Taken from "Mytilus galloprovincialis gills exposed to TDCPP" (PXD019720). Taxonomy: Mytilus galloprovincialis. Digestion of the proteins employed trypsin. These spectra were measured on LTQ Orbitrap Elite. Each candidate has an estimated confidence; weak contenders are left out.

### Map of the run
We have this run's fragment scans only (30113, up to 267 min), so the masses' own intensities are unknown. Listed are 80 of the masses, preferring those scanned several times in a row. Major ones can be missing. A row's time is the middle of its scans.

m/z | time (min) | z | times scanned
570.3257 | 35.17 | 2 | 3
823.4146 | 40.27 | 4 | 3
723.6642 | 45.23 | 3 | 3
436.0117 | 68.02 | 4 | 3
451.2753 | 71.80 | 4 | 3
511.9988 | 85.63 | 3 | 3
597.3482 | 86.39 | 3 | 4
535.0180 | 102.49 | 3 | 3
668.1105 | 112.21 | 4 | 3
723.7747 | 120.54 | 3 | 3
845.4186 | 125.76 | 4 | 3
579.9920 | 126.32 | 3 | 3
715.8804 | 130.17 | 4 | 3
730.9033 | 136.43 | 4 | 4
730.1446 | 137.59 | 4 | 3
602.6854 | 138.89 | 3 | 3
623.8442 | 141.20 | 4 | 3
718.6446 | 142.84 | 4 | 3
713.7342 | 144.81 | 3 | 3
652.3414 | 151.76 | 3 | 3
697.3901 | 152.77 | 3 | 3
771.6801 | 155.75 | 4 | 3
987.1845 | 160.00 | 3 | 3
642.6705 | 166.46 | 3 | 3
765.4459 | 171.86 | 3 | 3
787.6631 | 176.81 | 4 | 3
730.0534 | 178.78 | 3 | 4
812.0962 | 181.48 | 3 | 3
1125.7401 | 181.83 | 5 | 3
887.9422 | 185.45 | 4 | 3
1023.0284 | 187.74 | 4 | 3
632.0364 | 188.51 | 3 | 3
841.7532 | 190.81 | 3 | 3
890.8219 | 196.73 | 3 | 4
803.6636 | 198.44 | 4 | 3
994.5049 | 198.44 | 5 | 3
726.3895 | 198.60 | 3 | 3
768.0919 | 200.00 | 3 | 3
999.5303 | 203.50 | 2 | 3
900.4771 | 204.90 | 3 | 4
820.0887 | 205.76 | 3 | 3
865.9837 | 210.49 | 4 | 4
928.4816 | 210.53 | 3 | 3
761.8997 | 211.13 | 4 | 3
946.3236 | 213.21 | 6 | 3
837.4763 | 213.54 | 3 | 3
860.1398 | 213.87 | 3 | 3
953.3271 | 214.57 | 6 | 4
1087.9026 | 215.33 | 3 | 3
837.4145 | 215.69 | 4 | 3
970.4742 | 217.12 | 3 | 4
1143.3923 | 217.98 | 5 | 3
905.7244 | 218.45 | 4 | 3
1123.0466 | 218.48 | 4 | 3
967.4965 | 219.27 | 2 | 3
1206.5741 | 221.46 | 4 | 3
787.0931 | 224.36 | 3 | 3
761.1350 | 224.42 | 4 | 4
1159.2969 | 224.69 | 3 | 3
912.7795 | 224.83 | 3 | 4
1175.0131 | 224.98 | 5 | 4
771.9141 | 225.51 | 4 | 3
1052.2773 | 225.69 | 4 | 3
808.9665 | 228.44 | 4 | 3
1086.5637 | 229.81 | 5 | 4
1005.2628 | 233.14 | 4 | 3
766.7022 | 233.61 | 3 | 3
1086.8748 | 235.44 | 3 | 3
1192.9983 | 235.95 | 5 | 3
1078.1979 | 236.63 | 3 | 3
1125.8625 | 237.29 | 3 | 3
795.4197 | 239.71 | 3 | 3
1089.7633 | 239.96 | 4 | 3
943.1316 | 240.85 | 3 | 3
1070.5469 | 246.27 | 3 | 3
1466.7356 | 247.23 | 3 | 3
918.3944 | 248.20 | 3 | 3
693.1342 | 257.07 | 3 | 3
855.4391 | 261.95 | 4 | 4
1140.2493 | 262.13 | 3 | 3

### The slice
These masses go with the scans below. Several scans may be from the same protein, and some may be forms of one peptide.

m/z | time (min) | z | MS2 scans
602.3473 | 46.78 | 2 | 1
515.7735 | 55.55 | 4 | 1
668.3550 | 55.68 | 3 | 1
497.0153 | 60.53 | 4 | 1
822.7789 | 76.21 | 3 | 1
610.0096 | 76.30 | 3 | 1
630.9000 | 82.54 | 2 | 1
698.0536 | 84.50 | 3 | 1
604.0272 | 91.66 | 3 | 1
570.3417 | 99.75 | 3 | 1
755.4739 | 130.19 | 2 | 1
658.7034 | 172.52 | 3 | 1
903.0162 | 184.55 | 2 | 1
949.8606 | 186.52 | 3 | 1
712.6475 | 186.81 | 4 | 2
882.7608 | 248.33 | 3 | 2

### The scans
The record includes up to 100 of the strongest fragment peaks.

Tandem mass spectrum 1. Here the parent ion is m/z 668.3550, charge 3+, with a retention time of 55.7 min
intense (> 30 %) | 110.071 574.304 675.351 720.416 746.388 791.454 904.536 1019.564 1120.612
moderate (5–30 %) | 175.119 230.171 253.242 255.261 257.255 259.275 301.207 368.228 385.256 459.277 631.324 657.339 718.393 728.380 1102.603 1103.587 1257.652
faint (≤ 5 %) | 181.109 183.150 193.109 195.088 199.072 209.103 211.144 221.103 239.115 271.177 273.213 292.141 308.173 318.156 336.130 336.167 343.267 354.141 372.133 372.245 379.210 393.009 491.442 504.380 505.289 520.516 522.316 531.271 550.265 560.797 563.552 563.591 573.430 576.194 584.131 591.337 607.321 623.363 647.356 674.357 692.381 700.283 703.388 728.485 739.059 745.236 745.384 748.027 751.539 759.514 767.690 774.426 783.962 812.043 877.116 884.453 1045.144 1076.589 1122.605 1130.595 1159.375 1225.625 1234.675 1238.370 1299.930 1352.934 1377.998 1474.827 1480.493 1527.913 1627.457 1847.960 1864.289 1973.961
Rank 1: [+229.1629]-AASDTAHTDLAPTHPIR, very strong
Source protein: 14-3-3 protein epsilon (MGAL_10B038779, A0A8B6GKK5)
Explained peaks:
110.071	Imm-H
175.119	y1
181.109	int(AH-CO)
183.150	int(PI-CO)
209.103	int(AH)
211.144	int(PI)
221.103	int(HT-H2O)
230.171	intact tag
239.115	int(HT)
271.177	y2-NH3
273.213	a1
301.207	b1
318.156	int(PTH-H2O)
336.130	int(HTD-H2O)
336.167	int(PTH)
354.141	int(HTD)
368.228	y3-NH3
372.245	b2
385.256	y3
459.277	b3
505.289	y4-NH3
522.316	y4
550.265	b9++
574.304	b4
623.363	y5
647.356	a5
657.339	b5-H2O
675.351	b5
703.388	y6-NH3
718.393	a6
720.416	y6
728.380	b6-H2O
746.388	b6
774.426	y7-NH3
791.454	y7
904.536	y8
1019.564	y9
1102.603	y10-H2O
1103.587	y10-NH3
1120.612	y10

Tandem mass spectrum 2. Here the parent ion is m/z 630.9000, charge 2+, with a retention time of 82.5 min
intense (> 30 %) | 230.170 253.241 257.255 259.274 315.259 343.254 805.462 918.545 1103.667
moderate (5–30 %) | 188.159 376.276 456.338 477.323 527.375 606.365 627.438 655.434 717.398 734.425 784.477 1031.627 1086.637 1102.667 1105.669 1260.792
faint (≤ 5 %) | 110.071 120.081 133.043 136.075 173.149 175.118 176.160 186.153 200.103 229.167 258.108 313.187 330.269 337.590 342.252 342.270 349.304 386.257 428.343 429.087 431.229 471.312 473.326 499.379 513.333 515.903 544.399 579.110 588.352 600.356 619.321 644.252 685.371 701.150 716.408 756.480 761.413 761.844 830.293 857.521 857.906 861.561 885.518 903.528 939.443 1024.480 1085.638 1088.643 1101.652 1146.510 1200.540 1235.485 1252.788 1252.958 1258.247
Rank 1: [+229.1629]-LLAQQ[+0.9840]TK[+229.1629], very strong
Source protein: Myosin heavy chain 6/7 (MGAL_10B040687, A0A8B6E7F9)
Explained peaks:
230.170	intact tag
313.187	int(LAQ)
315.259	a1
343.254	b1
376.276	y1
428.343	a2
456.338	b2
477.323	y2
499.379	a3
527.375	b3
588.352	y3-H2O
606.365	y3
627.438	a4
655.434	b4
716.408	y4-H2O
717.398	y4-NH3
734.425	y4
756.480	a5
784.477	b5
805.462	y5
885.518	b6
918.545	y6
1260.792	prec

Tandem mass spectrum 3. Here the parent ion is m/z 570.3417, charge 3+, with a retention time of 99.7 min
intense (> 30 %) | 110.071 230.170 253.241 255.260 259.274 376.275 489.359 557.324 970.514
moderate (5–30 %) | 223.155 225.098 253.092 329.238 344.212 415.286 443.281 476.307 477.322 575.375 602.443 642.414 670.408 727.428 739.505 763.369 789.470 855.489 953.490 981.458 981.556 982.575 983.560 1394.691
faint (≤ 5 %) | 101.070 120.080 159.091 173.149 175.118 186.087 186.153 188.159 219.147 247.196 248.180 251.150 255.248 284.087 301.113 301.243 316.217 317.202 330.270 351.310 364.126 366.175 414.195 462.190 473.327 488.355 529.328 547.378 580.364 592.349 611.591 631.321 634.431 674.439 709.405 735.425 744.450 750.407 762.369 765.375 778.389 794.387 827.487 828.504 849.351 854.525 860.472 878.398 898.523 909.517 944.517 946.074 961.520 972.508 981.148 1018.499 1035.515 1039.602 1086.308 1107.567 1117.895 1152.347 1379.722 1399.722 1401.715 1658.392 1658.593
Rank 1: [+229.1629]-NVNLGQN[+0.9840]HILK[+229.1629], very strong
Source protein: Putative C1q domain containing protein MgC1q11 (MgC1q11, F0V448)
Explained peaks:
101.070	Imm-Q
110.071	Imm-H
186.087	int(GQ)
223.155	int(HI-CO)
225.098	int(N[+0.9840]H-CO)
230.170	intact tag
251.150	int(HI)
253.092	int(N[+0.9840]H)
301.113	int(GQN[+0.9840])
316.217	a1
344.212	b1
366.175	int(N[+0.9840]HI)
376.275	y1
414.195	int(LGQN[+0.9840])
415.286	a2
443.281	b2
489.359	y2
529.328	a3
557.324	b3
602.443	y3
642.414	a4
670.408	b4
727.428	b5
739.505	y4
827.487	a6
854.525	y5
855.489	b6
953.490	b7-NH3
970.514	b7
1039.602	y7
1107.567	b8

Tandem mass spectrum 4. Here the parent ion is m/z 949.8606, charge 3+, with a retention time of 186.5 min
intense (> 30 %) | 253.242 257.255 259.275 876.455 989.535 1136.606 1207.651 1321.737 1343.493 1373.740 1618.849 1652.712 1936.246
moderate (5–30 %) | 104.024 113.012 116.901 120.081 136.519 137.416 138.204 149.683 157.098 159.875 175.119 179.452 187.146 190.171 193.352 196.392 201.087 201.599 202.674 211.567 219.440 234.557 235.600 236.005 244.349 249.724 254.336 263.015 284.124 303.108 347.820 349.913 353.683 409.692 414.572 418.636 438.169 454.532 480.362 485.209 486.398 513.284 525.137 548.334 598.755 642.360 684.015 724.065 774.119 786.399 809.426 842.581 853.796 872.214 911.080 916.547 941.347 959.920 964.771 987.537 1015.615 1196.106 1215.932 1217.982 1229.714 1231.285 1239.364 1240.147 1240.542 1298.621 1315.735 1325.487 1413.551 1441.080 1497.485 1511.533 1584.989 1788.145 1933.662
Rank 1: [+229.1629]-DVK[+229.1629]DVVDSGPGLAFIAYPEGIAR, strong
Source protein: Transporter (MGAL_10B035031, A0A8B6HP71)
Explained peaks:
120.081	Imm-F
175.119	y1
284.124	int(PEG)
642.360	y6
876.455	y8
916.547	b4
989.535	y9
1015.615	b5
1136.606	y10
1207.651	y11
1229.714	b7
1373.740	b9
1618.849	y16

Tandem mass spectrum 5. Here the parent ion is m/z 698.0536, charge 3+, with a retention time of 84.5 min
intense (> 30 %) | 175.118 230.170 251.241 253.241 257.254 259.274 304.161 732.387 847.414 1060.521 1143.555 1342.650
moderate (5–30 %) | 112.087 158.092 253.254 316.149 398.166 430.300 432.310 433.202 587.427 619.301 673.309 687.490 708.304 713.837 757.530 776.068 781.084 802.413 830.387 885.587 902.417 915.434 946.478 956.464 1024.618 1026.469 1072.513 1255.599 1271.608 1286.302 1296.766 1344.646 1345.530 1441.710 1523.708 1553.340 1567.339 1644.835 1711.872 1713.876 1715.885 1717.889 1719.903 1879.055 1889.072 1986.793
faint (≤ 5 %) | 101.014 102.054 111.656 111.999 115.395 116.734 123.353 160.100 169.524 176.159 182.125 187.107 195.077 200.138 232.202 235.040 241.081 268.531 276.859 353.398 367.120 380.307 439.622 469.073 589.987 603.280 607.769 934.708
Rank 1: [+229.1629]-K[+229.1629]VAQM[+15.9949]NVDLSVEER, very strong
Source protein: 14-3-3 protein epsilon (MGAL_10B038779, A0A8B6GKK5)
Explained peaks:
102.054	Imm-E
112.087	Imm-R-NH3
158.092	y1-NH3
175.118	y1
230.170	intact tag
304.161	y2
316.149	int(DLS)
433.202	y3
587.427	b1
619.301	y5
732.387	y6
757.530	b3
830.387	y7-NH3
847.414	y7
885.587	b4
946.478	y8
1060.521	y9
1143.555	y10-CH4SO
1296.766	b8-CH4SO
1342.650	y12-CH4SO

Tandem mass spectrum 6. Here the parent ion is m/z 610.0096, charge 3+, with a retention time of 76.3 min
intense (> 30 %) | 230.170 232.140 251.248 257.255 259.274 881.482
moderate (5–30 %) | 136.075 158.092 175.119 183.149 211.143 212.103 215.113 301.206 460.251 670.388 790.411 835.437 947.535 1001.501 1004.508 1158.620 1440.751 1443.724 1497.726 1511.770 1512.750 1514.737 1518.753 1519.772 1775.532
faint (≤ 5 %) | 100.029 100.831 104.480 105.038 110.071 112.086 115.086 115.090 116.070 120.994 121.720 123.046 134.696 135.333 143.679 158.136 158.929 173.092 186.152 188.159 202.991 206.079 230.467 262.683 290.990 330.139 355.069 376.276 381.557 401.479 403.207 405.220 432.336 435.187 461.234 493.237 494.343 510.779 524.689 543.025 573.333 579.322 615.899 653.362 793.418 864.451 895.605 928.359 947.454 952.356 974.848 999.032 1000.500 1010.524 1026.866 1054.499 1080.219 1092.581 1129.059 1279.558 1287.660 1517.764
Rank 1: [+229.1629]-AC[+57.0215]K[+229.1629]EPNPIIDGR, very strong
Source protein: RRM domain-containing protein (MGAL_10B021786, A0A8B6DGQ5)
Explained peaks:
112.086	Imm-R-NH3
158.092	y1-NH3
175.119	y1
215.113	y2-NH3
230.170	intact tag
232.140	y2
301.206	b1
330.139	y3-NH3
460.251	y4
461.234	b2
573.333	y5
653.362	y6-NH3
670.388	y6
864.451	y8-NH3
881.482	y8
947.535	b4
1010.524	y9

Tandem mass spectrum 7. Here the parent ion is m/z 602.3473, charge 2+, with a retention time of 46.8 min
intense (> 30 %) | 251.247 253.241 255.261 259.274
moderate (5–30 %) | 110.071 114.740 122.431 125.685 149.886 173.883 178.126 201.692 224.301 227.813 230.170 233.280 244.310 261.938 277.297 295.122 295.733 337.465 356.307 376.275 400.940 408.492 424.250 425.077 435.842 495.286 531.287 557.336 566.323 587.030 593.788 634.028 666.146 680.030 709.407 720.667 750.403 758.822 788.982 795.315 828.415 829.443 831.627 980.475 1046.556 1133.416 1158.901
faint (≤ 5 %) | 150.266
Rank 1: [+229.1629]-GHAAFDK[+229.1629], strong
Source protein: Putative C1q domain containing protein MgC1q11 (MgC1q11, F0V448)
Explained peaks:
110.071	Imm-H
230.170	intact tag
376.275	y1
424.250	b2
495.286	b3
566.323	b4
709.407	y4
828.415	b6

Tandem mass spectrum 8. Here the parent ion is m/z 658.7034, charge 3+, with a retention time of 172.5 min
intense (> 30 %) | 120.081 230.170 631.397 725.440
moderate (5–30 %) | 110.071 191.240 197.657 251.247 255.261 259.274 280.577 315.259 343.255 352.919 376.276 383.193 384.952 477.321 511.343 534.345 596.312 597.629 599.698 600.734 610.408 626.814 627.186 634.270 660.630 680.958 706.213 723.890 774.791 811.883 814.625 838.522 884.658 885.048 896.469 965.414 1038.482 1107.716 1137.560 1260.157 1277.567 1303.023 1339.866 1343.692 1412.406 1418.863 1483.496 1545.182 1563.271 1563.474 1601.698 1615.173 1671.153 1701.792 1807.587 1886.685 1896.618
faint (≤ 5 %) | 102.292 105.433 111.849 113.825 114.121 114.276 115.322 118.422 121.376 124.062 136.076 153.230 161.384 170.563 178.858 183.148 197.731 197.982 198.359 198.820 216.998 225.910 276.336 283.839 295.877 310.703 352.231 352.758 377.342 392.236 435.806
Rank 1: [+229.1629]-LPAVDLFENDPGTK[+229.1629], very strong
Source protein: Peroxiredoxin-5 (MGAL_10B088510, A0A8B6GKK6)
Explained peaks:
120.081	Imm-F
230.170	intact tag
315.259	a1
343.255	b1
376.276	y1
383.193	int(PAVD)
477.321	y2
511.343	b3
534.345	y3
610.408	b4
631.397	y4
725.440	b5
838.522	b6
1343.692	b10

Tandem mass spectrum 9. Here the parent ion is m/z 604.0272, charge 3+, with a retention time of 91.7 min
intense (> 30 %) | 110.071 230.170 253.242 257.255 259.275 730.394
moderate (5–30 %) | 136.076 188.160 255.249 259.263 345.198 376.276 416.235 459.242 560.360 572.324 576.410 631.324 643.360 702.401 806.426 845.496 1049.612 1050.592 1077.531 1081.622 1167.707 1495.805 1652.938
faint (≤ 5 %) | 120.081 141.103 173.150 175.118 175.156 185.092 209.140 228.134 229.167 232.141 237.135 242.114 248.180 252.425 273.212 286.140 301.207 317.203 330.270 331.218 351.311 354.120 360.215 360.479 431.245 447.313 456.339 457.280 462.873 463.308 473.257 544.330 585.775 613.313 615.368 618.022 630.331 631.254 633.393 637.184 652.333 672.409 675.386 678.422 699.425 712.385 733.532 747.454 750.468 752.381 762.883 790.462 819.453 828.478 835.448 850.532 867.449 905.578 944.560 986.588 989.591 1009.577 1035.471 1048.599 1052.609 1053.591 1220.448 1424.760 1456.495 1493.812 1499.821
Rank 1: [+229.1629]-DNLAYVGDK[+229.1629]K[+229.1629], strong
Source protein: Transporter (MGAL_10B035031, A0A8B6HP71)
Explained peaks:
136.076	Imm-Y
230.170	intact tag
317.203	a1
345.198	b1
376.276	y1
431.245	a2
459.242	b2
544.330	a3
572.324	b3
615.368	a4
643.360	b4
733.532	y2
806.426	b5
905.578	y4
1077.531	b8
1167.707	y6

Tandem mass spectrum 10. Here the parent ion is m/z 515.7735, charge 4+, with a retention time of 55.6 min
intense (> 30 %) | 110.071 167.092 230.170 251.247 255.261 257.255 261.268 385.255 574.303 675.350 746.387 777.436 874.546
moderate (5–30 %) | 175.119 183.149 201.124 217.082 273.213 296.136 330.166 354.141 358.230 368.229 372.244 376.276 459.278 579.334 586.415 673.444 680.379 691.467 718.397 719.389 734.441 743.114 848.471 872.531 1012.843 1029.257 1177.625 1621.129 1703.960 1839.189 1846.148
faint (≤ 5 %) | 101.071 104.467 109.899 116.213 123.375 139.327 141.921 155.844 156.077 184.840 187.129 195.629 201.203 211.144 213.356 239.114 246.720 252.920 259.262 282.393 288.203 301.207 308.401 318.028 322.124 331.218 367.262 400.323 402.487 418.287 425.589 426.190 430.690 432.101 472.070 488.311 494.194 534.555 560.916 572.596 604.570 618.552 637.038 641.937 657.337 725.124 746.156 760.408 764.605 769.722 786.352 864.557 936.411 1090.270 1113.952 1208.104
Relative to scan 1, the neutral mass is about 57.02 Da heavier. Shared peaks include scan 1's b1, b2, b3, b4, b5, b6, y1 and y3. Shifted by that mass: scan 1's y4 to 579.334, y5 to 680.379, y6 to 777.436, y7 to 848.471, y10 to 1177.625.
Rank 1: [+229.1629]-AASDTAHTDLAPTH[+57.0215]PIR, strong
Source protein: 14-3-3 protein epsilon (MGAL_10B038779, A0A8B6GKK5)
Explained peaks:
110.071	Imm-H
175.119	y1
230.170	intact tag
273.213	a1
288.203	y2
301.207	b1
330.166	int(TDL)
354.141	int(HTD)
368.229	y3-NH3
372.244	b2
385.255	y3
459.278	b3
574.303	b4
579.334	y4
657.337	b5-H2O
675.350	b5
680.379	y5
718.397	a6
746.387	b6
760.408	y6-NH3
777.436	y6
848.471	y7
1177.625	y10

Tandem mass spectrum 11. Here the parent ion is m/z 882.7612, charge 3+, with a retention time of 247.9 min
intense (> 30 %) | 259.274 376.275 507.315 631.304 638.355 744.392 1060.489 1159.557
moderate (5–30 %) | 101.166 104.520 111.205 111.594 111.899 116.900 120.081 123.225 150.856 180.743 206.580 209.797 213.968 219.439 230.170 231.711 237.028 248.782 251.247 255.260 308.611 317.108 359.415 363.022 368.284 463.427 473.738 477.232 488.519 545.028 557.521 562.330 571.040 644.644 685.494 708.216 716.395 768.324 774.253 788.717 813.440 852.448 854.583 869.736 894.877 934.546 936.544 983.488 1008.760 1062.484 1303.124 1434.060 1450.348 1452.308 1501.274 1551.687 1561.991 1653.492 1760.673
Rank 1: [+229.1629]-SC[+57.0215]PGISNDVFEDLMDVMMK[+229.1629], very strong
Source protein: Putative C1q domain containing protein MgC1q11 (MgC1q11, F0V448)
Explained peaks:
120.081	Imm-F
230.170	intact tag
317.108	int(SND)
376.275	y1
477.232	b2
507.315	y2
631.304	b4
638.355	y3
716.395	a5
744.392	b5
852.448	y5
983.488	y6
1060.489	b8
1159.557	b9

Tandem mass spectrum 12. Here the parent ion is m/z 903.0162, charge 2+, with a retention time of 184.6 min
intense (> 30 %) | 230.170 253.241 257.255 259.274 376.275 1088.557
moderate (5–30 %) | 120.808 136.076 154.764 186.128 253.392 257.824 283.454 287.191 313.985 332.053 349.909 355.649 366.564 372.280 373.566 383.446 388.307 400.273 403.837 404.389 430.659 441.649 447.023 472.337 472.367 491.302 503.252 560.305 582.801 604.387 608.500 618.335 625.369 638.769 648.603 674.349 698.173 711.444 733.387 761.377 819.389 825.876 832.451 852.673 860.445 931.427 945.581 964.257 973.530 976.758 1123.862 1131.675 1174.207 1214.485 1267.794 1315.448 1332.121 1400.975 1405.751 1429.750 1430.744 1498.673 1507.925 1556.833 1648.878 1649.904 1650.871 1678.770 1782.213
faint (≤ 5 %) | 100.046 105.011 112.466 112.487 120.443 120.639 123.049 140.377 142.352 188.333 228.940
Rank 1: [+229.1629]-GIC[+57.0215]NSVLDILDK[+229.1629], very strong
Source protein: 14-3-3 protein epsilon (MGAL_10B038779, A0A8B6GKK5)
Explained peaks:
230.170	intact tag
287.191	b1
372.280	a2
376.275	y1
400.273	b2
491.302	y2
560.305	b3
604.387	y3
674.349	b4
733.387	a5
761.377	b5
832.451	a6
860.445	b6
945.581	y6
973.530	b7
1088.557	b8
1131.675	y8
1405.751	y10
1429.750	b11
1430.744	b11 isotope

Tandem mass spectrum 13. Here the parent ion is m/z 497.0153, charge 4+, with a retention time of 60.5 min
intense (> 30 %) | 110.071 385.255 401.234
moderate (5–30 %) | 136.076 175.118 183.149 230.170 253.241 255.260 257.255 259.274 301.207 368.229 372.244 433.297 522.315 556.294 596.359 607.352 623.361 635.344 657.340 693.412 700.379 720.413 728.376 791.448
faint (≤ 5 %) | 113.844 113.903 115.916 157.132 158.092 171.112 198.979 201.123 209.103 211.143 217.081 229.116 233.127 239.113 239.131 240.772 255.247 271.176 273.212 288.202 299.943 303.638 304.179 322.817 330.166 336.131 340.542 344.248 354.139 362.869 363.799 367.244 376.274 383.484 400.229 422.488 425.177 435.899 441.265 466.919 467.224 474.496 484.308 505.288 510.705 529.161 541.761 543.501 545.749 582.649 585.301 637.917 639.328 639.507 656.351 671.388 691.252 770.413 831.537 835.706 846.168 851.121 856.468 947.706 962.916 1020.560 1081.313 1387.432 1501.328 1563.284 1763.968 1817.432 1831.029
Compared with scan 1, the neutral mass is about 18.01 Da lighter. The peaks in common include that scan's b1, b2, y1, y3, y4, y5, y6 and y7. Moved by the same mass: that scan's b3 to 441.265, b4 to 556.294, b5 to 657.340, b6 to 728.376.
Rank 1: [+229.1629]-AAS[-18.0106]DTAHTDLAPTHPIR, moderate
Source protein: 14-3-3 protein epsilon (MGAL_10B038779, A0A8B6GKK5), if the peptide is right
Explained peaks:
110.071	Imm-H
158.092	y1-NH3
175.118	y1
183.149	int(PI-CO)
201.123	int(DL-CO)
209.103	int(AH)
211.143	int(PI)
217.081	int(DT)
229.116	int(DL)
230.170	intact tag
239.113	int(HT)
271.176	y2-NH3
273.212	a1
288.202	y2
301.207	b1
330.166	int(TDL)
336.131	int(HTD-H2O)
344.248	a2
354.139	int(HTD)
367.244	y3-H2O
368.229	y3-NH3
372.244	b2
385.255	y3
425.177	int(DTAH)
441.265	b3
467.224	int(HTDL)
505.288	y4-NH3
522.315	y4
556.294	b4
623.361	y5
639.328	b5-H2O
657.340	b5
700.379	a6
720.413	y6
728.376	b6
791.448	y7

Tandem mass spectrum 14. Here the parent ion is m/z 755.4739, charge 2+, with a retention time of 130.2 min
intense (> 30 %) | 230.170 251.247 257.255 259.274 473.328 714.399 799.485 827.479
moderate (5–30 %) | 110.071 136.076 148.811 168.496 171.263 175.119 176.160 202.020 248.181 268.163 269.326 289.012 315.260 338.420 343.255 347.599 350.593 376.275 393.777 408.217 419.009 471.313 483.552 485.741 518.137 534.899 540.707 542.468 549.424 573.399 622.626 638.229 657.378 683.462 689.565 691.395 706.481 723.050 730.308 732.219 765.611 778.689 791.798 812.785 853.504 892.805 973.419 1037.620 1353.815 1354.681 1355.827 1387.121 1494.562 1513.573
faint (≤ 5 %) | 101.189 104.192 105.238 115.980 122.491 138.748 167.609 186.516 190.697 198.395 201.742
Rank 1: [+229.1629]-IQGEGLPLPK[+229.1629], very strong
Source protein: DnaJ homolog subfamily B member 5 (MGAL_10B077170, A0A8B6FT00)
Explained peaks:
230.170	intact tag
315.260	a1
343.255	b1
376.275	y1
471.313	b2
473.328	y2
657.378	b4
683.462	y4
714.399	b5
799.485	a6
827.479	b6
1037.620	b8

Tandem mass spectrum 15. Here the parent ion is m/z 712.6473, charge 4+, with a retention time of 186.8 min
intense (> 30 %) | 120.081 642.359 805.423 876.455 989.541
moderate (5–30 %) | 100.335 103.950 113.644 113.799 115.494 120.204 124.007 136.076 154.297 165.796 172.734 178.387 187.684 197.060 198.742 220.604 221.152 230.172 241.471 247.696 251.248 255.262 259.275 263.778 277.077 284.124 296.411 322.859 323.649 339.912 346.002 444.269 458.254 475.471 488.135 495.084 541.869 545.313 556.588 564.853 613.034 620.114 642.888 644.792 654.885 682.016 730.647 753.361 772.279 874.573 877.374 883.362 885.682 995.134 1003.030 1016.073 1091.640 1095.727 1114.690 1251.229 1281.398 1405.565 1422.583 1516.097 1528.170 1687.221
The same neutral mass as scan 4, at another charge and at about the same time. Recurring here: that scan's y6, y8 and y9.
Rank 1: [+229.1629]-DVK[+229.1629]DVVDSGPGLAFIAYPEGIAR, strong
Source protein: Transporter (MGAL_10B035031, A0A8B6HP71)
Explained peaks:
120.081	Imm-F
136.076	Imm-Y
230.172	intact tag
284.124	int(PEG)
444.269	b2
545.313	y5
642.359	y6
805.423	y7
876.455	y8
989.541	y9
1114.690	b6

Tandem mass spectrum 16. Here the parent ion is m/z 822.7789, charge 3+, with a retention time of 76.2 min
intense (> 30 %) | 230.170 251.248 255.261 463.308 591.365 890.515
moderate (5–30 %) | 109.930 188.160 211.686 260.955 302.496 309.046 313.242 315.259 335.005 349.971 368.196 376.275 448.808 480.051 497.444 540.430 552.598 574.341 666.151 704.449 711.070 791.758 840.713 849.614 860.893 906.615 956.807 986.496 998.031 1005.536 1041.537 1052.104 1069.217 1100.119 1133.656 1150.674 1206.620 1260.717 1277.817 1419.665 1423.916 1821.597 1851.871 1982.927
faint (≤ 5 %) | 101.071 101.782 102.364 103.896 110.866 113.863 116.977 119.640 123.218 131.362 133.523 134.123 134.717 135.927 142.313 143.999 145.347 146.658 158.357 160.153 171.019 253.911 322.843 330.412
Rank 1: [+229.1629]-LK[+229.1629]C[+57.0215]QSGQSNN[+0.9840]GELQSK[+229.1629], moderate
Source protein: Putative C1q domain containing protein MgC1q11 (MgC1q11, F0V448), if the peptide is right
Explained peaks:
101.071	Imm-Q
230.170	intact tag
315.259	a1
376.275	y1
463.308	y2
574.341	y3-NH3
591.365	y3
704.449	y4
890.515	y6
1005.536	y7
1206.620	y9
1260.717	b7

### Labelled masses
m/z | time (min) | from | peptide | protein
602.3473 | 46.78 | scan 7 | [+229.1629]-GHAAFDK[+229.1629] | MgC1q11
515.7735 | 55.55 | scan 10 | [+229.1629]-AASDTAHTDLAPTH[+57.0215]PIR | 14-3-3 protein epsilon (A0A8B6GKK5)
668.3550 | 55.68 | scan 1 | [+229.1629]-AASDTAHTDLAPTHPIR | 14-3-3 protein epsilon (A0A8B6GKK5)
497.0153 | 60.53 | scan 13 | [+229.1629]-AAS[-18.0106]DTAHTDLAPTHPIR (uncertain) | 14-3-3 protein epsilon (A0A8B6GKK5), if the peptide is right
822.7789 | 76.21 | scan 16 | [+229.1629]-LK[+229.1629]C[+57.0215]QSGQSNN[+0.9840]GELQSK[+229.1629] (uncertain) | MgC1q11, if the peptide is right
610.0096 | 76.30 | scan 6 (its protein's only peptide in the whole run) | [+229.1629]-AC[+57.0215]K[+229.1629]EPNPIIDGR | RRM domain-containing protein (A0A8B6DGQ5) (rests on one peptide)
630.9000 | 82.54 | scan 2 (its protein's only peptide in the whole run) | [+229.1629]-LLAQQ[+0.9840]TK[+229.1629] | Myosin heavy chain 6/7 (A0A8B6E7F9) (rests on one peptide)
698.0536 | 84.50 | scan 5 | [+229.1629]-K[+229.1629]VAQM[+15.9949]NVDLSVEER | 14-3-3 protein epsilon (A0A8B6GKK5)
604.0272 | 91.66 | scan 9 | [+229.1629]-DNLAYVGDK[+229.1629]K[+229.1629] | Transporter (A0A8B6HP71)
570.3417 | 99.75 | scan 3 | [+229.1629]-NVNLGQN[+0.9840]HILK[+229.1629] | MgC1q11
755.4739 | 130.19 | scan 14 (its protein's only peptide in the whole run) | [+229.1629]-IQGEGLPLPK[+229.1629] | DnaJ homolog subfamily B member 5 (A0A8B6FT00) (rests on one peptide)
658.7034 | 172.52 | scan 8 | [+229.1629]-LPAVDLFENDPGTK[+229.1629] | Peroxiredoxin-5 (A0A8B6GKK6)
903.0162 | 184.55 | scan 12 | [+229.1629]-GIC[+57.0215]NSVLDILDK[+229.1629] | 14-3-3 protein epsilon (A0A8B6GKK5)
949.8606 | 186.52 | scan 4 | [+229.1629]-DVK[+229.1629]DVVDSGPGLAFIAYPEGIAR | Transporter (A0A8B6HP71)
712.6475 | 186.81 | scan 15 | [+229.1629]-DVK[+229.1629]DVVDSGPGLAFIAYPEGIAR | Transporter (A0A8B6HP71)
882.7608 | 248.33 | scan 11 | [+229.1629]-SC[+57.0215]PGISNDVFEDLMDVMMK[+229.1629] | MgC1q11

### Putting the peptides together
- Scans 1, 5, 10 and 12: 3 peptides of 14-3-3 protein epsilon (MGAL_10B038779, A0A8B6GKK5). These scans cover residues 183-196, 249-260 and 308-324 of its 410 residues. Scan 13 may belong here too.
- Scans 3, 7 and 11: 3 peptides of Putative C1q domain containing protein MgC1q11 (MgC1q11, F0V448). These scans cover residues 20-38, 65-75 and 131-137 of its 179 residues. Scan 16 may belong here too.
- Scans 4, 9 and 15: 2 peptides of Transporter (MGAL_10B035031, A0A8B6HP71). These scans cover residues 481-503 and 736-745 of its 756 residues.